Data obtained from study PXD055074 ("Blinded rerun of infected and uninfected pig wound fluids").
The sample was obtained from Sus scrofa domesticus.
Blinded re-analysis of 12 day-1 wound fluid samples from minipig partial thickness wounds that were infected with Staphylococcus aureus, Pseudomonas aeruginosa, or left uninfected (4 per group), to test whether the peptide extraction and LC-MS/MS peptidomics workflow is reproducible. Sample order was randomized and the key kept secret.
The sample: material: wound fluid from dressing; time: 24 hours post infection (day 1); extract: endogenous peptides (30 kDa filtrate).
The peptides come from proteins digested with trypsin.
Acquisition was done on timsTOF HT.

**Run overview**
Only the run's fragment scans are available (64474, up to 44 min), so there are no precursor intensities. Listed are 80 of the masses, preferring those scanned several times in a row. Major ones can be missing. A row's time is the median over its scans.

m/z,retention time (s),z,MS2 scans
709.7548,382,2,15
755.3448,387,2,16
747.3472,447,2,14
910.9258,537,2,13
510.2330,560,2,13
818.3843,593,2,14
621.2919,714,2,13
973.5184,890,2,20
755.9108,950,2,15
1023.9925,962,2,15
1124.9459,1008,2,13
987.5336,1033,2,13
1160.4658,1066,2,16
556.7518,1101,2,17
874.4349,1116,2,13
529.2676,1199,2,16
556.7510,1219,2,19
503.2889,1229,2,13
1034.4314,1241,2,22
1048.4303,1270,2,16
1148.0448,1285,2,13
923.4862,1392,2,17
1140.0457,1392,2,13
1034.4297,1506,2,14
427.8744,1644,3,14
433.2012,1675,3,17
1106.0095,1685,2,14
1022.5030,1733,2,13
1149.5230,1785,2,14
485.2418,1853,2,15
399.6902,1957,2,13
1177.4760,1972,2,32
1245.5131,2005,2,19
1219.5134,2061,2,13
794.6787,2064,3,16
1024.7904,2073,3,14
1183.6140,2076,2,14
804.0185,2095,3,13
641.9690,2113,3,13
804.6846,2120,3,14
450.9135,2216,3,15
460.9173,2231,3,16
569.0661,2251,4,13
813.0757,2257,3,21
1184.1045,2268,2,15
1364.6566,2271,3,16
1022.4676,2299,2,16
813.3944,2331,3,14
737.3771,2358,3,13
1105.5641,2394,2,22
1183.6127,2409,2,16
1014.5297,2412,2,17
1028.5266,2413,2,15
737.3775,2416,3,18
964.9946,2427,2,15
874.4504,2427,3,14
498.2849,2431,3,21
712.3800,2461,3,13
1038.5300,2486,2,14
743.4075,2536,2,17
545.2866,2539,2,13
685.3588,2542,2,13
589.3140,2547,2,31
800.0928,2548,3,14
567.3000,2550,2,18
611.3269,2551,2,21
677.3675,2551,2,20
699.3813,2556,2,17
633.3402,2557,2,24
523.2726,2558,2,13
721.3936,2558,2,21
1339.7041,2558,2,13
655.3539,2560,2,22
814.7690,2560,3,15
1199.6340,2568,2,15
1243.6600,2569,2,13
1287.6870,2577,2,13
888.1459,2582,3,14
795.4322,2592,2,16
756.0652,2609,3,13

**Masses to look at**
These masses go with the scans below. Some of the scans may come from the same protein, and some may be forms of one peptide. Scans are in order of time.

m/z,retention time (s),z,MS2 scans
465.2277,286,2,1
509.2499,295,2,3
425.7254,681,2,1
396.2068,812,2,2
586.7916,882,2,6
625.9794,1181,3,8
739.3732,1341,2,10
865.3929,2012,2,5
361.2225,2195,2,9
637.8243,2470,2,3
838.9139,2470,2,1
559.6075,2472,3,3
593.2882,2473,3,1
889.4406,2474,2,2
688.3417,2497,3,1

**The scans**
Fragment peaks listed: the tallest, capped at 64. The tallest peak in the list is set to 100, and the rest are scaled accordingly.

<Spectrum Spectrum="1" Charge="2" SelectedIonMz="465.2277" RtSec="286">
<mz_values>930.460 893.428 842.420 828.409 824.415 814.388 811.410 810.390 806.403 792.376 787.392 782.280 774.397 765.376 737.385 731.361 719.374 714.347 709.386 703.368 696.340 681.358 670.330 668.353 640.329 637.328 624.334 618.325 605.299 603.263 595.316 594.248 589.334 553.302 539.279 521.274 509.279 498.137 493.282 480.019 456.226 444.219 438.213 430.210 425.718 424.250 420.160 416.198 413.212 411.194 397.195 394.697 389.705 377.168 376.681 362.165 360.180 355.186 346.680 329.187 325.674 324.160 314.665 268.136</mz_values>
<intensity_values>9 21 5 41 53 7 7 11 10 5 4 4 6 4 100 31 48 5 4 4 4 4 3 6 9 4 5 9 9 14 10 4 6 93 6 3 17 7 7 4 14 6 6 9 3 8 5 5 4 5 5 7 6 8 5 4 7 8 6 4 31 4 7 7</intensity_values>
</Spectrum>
Best candidate: TPKPEPSSS (confidence 99%)
From: Apolipoprotein C-III (APOC3, P27917)
Ion assignments:
377.168 → y4
603.263 → y6
731.361 → y7
828.409 → y8
424.250 → b4
553.302 → b5
325.674 → b6++
737.385 → b7
824.415 → b8
810.390 → y8-H2O
719.374 → b7-H2O
806.403 → b8-H2O
709.386 → a7
456.226 → precursor-H2O++

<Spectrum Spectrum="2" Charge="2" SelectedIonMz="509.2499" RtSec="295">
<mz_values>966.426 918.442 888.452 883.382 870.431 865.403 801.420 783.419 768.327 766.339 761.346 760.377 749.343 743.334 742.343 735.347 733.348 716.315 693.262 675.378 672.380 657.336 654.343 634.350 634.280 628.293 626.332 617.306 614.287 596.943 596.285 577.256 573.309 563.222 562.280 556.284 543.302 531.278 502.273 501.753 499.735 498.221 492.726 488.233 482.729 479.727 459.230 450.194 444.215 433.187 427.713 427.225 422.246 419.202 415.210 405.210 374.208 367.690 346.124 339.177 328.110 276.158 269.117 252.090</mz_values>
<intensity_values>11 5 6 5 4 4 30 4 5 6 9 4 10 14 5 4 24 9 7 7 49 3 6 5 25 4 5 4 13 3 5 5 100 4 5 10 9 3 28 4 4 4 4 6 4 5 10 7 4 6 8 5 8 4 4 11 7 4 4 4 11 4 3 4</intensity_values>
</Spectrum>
Best candidate: ESEVAQQAR (confidence 99%)
From: Apolipoprotein C-III (APOC3, P27917)
Ion assignments:
502.273 → y4
573.309 → y5
672.380 → y6
801.420 → y7
888.452 → y8
346.124 → b3
556.284 → y5-NH3
328.110 → b3-H2O
498.221 → b5-H2O

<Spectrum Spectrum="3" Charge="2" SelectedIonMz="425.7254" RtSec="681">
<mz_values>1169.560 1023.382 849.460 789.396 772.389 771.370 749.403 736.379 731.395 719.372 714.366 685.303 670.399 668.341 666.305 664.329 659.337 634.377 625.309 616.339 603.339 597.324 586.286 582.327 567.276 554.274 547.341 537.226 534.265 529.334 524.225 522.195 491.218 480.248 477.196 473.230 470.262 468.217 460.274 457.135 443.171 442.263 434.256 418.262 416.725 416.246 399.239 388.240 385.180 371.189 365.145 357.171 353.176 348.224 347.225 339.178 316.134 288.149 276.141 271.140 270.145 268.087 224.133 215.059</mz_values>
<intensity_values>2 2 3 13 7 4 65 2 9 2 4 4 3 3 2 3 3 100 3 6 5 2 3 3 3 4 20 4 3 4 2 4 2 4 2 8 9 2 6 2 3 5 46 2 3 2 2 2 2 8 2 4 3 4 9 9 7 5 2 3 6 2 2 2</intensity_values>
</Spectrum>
Best candidate: TDSISSLK (confidence 99%)
From: Apolipoprotein C-III (APOC3, P27917)
Ion assignments:
347.225 → y3
434.256 → y4
547.341 → y5
634.377 → y6
749.403 → y7
416.246 → y4-H2O
529.334 → y5-H2O
731.395 → y7-H2O
416.725 → precursor-H2O++

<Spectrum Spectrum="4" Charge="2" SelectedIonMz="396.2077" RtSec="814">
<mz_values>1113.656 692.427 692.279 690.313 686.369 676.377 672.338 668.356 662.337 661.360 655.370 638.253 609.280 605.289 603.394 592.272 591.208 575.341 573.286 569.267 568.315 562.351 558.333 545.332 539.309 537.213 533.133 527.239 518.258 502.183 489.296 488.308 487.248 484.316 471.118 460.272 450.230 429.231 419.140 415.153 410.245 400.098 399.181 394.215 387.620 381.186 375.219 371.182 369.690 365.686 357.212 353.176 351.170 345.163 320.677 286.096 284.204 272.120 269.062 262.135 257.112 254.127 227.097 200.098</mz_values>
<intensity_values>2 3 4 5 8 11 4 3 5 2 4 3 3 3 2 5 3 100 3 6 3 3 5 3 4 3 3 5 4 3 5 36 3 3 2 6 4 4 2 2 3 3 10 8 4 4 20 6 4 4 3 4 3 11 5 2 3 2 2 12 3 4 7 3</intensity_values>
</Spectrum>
Best candidate: DTSLLDK (confidence 99%)
From: Apolipoprotein C-III (APOC3, P27917)
Ion assignments:
262.135 → y2
375.219 → y3
488.308 → y4
575.341 → y5
676.377 → y6
357.212 → y3-H2O
286.096 → b3-H2O
399.181 → b4-H2O
429.231 → internal SLLD

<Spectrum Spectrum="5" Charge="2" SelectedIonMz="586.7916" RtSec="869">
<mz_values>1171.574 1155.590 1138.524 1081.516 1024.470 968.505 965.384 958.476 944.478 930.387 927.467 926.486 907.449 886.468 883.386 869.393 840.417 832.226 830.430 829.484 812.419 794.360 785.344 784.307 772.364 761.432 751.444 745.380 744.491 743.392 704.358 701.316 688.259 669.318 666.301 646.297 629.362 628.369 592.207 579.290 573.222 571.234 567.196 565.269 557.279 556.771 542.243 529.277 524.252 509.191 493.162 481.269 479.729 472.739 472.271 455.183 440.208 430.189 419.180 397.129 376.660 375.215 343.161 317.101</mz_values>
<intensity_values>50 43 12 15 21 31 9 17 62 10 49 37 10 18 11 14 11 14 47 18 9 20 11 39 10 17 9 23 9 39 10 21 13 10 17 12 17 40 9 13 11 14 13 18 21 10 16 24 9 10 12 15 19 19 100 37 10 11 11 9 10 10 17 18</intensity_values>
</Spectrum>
Best candidate: NLDSDGVPVEK (confidence 65%)
From: interstitial collagenase (MMP3, A0A8D2BLV2), if the peptide is right
Ion assignments:
472.271 → y4
628.369 → y6
743.392 → y7
830.430 → y8
343.161 → b3
430.189 → b4
701.316 → b7
812.419 → y8-H2O

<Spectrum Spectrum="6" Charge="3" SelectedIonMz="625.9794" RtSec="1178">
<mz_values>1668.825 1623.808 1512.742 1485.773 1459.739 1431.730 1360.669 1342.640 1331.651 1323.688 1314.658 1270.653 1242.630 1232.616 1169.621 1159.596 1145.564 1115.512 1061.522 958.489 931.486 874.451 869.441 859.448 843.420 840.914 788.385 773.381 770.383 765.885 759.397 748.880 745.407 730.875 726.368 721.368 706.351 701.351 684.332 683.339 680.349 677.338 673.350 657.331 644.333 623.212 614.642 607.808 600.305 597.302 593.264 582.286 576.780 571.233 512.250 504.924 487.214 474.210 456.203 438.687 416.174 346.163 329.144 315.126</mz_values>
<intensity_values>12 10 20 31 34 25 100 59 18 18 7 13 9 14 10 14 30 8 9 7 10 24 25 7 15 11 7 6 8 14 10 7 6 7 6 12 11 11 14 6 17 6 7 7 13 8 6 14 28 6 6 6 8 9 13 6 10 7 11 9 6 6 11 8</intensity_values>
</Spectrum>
Best candidate: TAQDALTSVKESEVAQQA (confidence 90%)
From: Apolipoprotein C-III (APOC3, P27917)
Ion assignments:
730.875 → y14++
416.174 → b4
487.214 → b5
600.305 → b6
701.351 → b7
788.385 → b8
1360.669 → b13
1459.739 → b14
765.885 → b15++
329.144 → y3-NH3
843.420 → y16-H2O++
582.286 → b6-H2O
683.339 → b7-H2O
684.332 → b7-NH3
770.383 → b8-H2O
869.441 → b9-H2O
607.808 → b12-NH3++
1342.640 → b13-H2O
721.368 → b14-H2O++
1512.742 → b15-H2O

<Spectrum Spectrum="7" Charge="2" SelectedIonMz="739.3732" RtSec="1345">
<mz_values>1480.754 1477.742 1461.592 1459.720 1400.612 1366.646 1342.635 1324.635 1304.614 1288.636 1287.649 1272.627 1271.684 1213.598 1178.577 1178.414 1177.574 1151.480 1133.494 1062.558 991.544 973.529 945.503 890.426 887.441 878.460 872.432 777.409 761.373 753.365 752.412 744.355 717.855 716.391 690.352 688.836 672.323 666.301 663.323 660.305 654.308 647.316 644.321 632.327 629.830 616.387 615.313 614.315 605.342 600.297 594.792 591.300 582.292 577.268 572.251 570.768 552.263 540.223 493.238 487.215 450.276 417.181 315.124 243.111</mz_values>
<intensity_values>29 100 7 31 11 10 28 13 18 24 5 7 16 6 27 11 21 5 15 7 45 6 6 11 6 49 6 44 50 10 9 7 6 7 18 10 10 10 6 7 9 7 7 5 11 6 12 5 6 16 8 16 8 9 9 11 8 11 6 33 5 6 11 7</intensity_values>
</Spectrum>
Best candidate: TAQDALTSVKESEV (confidence 99%)
From: Apolipoprotein C-III (APOC3, P27917)
Ion assignments:
591.300 → y5
777.409 → y7
878.460 → y8
991.544 → y9
1062.558 → y10
1177.574 → y11
688.836 → y13++
487.215 → b5
600.297 → b6
887.441 → b9
973.529 → y9-H2O
1287.649 → y12-H2O
1288.636 → y12-NH3
644.321 → y12-H2O++
582.292 → b6-H2O
1213.598 → b12-H2O
1342.635 → b13-H2O
672.323 → b13-NH3++
1477.742 → precursor
1178.577 → y11 13C

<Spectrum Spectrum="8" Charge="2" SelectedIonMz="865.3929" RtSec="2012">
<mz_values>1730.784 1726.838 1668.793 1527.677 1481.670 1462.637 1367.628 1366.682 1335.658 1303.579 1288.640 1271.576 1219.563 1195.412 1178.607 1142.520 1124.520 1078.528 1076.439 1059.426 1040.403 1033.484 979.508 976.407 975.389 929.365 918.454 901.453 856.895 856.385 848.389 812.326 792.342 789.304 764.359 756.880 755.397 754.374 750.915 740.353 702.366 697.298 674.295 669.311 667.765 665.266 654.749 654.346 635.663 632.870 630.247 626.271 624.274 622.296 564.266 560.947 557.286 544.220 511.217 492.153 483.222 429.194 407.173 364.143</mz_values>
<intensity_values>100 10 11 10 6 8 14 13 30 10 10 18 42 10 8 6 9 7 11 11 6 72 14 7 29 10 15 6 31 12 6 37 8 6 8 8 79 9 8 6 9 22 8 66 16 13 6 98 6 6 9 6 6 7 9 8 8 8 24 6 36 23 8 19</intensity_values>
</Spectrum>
Best candidate: FTDFWDYTPKPEPS (confidence 99%)
From: Apolipoprotein C-III (APOC3, P27917)
Ion assignments:
429.194 → y4
557.286 → y5
654.346 → y6
755.397 → y7
918.454 → y8
1033.484 → y9
1219.563 → y10
1481.670 → y12
511.217 → b4
697.298 → b5
812.326 → b6
975.389 → b7
1076.439 → b8
1527.677 → b12
483.222 → a4
856.385 → precursor-H2O++

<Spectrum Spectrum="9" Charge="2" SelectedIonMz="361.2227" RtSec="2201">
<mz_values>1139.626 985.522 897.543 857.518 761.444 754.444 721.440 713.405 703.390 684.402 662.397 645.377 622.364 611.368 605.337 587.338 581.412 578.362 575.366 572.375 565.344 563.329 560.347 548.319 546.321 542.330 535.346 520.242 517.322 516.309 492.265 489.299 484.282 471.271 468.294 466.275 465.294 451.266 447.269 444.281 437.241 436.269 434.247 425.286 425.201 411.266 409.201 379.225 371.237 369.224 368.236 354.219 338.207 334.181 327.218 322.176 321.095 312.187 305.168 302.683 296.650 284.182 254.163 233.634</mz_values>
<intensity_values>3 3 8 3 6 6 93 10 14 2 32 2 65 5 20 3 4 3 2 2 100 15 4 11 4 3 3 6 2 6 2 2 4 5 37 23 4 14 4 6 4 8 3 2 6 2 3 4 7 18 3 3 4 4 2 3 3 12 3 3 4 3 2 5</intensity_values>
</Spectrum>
Best candidate: VGPPPVR (confidence 98%)
From: DNA polymerase (POLD1, A0A8D1A8W9)
Ion assignments:
371.237 → y3
468.294 → y4
565.344 → y5
622.364 → y6
354.219 → y3-NH3
451.266 → y4-NH3
548.319 → y5-NH3
605.337 → y6-NH3
721.440 → precursor

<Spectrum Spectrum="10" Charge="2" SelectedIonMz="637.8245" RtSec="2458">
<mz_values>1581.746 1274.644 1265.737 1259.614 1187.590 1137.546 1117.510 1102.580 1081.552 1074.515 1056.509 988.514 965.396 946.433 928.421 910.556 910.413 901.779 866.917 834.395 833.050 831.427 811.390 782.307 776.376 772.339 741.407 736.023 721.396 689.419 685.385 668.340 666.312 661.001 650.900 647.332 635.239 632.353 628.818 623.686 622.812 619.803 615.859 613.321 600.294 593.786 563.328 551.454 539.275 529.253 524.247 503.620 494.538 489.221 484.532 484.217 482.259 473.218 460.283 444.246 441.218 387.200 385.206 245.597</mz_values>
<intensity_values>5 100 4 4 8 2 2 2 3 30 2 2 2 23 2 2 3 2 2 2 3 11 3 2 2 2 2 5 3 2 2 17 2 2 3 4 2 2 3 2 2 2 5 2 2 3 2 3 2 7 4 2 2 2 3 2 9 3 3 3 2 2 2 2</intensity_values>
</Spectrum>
Best candidate: SLKDYWSTFK (confidence 99%)
From: Apolipoprotein C-III (APOC3, P27917)
Ion assignments:
482.259 → y4
668.340 → y5
946.433 → y7
1074.515 → y8
1187.590 → y9
444.246 → b4
928.421 → y7-H2O
1056.509 → y8-H2O
529.253 → y8-NH3++
776.376 → b6-NH3
628.818 → precursor-H2O++
1274.644 → precursor

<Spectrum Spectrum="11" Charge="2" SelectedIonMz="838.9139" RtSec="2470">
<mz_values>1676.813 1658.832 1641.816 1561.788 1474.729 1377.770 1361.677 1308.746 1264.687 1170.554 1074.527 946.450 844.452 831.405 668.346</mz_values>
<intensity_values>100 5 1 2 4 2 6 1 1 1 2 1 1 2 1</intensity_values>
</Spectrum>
Best candidate: DSISSLKDYWSTFK (confidence 90%)
From: Apolipoprotein C-III (APOC3, P27917)
Ion assignments:
668.346 → y5
831.405 → y6
1074.527 → y8
1361.677 → y11
1561.788 → y13
1676.813 → precursor

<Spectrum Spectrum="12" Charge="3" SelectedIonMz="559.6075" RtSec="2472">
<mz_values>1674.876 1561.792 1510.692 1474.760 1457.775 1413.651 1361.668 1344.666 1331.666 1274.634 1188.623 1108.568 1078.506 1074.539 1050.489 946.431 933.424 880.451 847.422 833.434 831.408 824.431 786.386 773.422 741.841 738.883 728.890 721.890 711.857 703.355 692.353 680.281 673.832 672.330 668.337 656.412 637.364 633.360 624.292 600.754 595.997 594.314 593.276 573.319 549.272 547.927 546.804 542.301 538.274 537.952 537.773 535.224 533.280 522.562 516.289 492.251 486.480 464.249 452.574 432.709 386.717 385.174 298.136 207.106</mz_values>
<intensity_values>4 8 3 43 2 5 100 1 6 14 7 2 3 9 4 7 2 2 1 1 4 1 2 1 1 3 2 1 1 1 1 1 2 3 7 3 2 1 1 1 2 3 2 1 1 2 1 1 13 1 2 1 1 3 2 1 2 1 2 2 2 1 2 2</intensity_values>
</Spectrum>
Same neutral mass as scan 11, at another charge and at about the same time. Recurring here: scan 11's y5, y6, y8, y11 and y13.
Best candidate: DSISSLKDYWSTFK (confidence 99%)
From: Apolipoprotein C-III (APOC3, P27917)
Ion assignments:
668.337 → y5
831.408 → y6
946.431 → y7
1074.539 → y8
537.773 → y8++
594.314 → y9++
1274.634 → y10
1361.668 → y11
1474.760 → y12
1561.792 → y13
464.249 → y4-H2O
1344.666 → y11-NH3
672.330 → y11-H2O++
728.890 → y12-H2O++
298.136 → b3-H2O
385.174 → b4-H2O
593.276 → internal KDYW

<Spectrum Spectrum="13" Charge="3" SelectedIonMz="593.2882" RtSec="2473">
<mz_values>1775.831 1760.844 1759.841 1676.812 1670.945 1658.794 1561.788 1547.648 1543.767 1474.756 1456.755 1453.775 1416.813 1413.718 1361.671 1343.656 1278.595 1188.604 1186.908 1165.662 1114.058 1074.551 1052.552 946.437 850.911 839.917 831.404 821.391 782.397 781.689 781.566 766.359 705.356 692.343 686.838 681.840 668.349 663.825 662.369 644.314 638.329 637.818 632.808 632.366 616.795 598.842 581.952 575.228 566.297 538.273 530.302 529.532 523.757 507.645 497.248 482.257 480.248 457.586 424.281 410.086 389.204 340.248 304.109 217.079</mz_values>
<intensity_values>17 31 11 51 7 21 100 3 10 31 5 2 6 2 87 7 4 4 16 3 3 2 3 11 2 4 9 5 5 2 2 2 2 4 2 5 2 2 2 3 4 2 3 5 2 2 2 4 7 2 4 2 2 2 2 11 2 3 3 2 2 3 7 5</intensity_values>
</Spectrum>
Against scan 11, this peptide measures about 101.03 Da heavier. The peaks in common include scan 11's y5, y6, y11 and y13.
Best candidate: TDSISSLKDYWSTFK (confidence 99%)
From: Apolipoprotein C-III (APOC3, P27917)
Ion assignments:
482.257 → y4
668.349 → y5
831.404 → y6
946.437 → y7
637.818 → y10++
1361.671 → y11
1474.756 → y12
1561.788 → y13
1676.812 → y14
217.079 → b2
304.109 → b3
1343.656 → y11-H2O
1456.755 → y12-H2O
1543.767 → y13-H2O
1658.794 → y14-H2O
1278.595 → b11-H2O

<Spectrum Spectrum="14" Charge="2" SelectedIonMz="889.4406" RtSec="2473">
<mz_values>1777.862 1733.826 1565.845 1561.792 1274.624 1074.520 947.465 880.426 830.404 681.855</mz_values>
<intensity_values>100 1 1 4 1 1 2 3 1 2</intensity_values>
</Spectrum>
Against scan 12, this peptide measures about 101.07 Da heavier. The peaks in common include scan 12's y8, y10 and y13.
Best candidate: TDSISSLKDYWSTFK (confidence 90%)
From: Apolipoprotein C-III (APOC3, P27917)
Ion assignments:
1074.520 → y8
1274.624 → y10
1561.792 → y13
947.465 → b9
830.404 → y14-NH3++
880.426 → precursor-H2O++
1777.862 → precursor

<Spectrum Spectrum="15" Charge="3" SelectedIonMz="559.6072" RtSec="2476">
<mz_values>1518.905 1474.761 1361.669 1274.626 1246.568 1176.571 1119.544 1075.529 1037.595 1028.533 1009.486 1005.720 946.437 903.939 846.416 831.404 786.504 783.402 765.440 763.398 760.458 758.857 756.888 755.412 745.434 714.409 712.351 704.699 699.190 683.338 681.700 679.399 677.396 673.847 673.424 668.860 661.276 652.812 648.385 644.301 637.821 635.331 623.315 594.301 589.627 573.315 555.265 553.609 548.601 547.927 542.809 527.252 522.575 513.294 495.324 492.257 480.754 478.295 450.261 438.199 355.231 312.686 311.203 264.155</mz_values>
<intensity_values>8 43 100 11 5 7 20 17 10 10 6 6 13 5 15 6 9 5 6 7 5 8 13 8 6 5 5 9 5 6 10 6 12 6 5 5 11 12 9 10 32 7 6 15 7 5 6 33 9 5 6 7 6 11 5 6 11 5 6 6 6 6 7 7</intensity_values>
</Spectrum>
The same precursor as scan 12 and at about the same time. Recurring here: scan 12's y6, y7, y9++, y10, y11 and y12.
Best candidate: DSISSLKDYWSTFK (confidence 99%)
From: Apolipoprotein C-III (APOC3, P27917)
Ion assignments:
831.404 → y6
946.437 → y7
594.301 → y9++
1274.626 → y10
637.821 → y10++
1361.669 → y11
1474.761 → y12
492.257 → y12+++
846.416 → b8
1009.486 → b9
553.609 → precursor-H2O+++

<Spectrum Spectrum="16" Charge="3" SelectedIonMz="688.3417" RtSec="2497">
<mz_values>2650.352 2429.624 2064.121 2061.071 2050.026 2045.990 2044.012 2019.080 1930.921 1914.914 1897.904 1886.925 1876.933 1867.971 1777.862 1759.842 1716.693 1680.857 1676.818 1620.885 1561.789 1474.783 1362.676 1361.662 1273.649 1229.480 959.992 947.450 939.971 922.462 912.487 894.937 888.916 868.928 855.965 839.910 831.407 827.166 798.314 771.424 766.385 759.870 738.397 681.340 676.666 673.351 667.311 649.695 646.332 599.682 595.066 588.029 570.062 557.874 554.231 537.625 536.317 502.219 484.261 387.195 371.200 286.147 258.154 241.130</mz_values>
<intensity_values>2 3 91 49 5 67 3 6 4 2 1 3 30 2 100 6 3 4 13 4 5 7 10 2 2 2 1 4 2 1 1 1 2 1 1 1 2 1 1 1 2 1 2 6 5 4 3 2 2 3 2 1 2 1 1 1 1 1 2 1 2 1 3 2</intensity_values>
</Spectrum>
Compared with scan 13, this peptide measures about 285.16 Da heavier. Recurring here: scan 13's y6, y11, y13 and y14.
Best candidate: WVTDSISSLKDYWSTFK (confidence 85%)
From: Apolipoprotein C-III (APOC3, P27917)
Ion assignments:
831.407 → y6
1361.662 → y11
681.340 → y11++
1561.789 → y13
1676.818 → y14
1777.862 → y15
1876.933 → y16
1759.842 → y15-H2O

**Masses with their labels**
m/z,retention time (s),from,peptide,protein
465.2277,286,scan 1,TPKPEPSSS,APOC3
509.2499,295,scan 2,ESEVAQQAR,APOC3
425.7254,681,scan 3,TDSISSLK,APOC3
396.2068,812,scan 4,DTSLLDK,APOC3
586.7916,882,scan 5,NLDSDGVPVEK (uncertain),"MMP3, if the peptide is right"
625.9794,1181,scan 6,TAQDALTSVKESEVAQQA,APOC3
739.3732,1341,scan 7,TAQDALTSVKESEV,APOC3
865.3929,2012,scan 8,FTDFWDYTPKPEPS,APOC3
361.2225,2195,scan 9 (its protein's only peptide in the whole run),VGPPPVR,POLD1 (rests on one peptide)
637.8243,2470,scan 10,SLKDYWSTFK,APOC3
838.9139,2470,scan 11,DSISSLKDYWSTFK,APOC3
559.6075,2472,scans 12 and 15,DSISSLKDYWSTFK,APOC3
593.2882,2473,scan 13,TDSISSLKDYWSTFK,APOC3
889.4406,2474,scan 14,TDSISSLKDYWSTFK,APOC3
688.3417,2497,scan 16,WVTDSISSLKDYWSTFK,APOC3

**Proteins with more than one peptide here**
- Scans 1, 2, 3, 4, 6, 7, 8, 10, 11, 12, 13, 14, 15 and 16: 11 peptides of Apolipoprotein C-III (APOC3, P27917). These scans cover residues 25-31, 42-60, 62-78 and 81-96 of its 96 residues.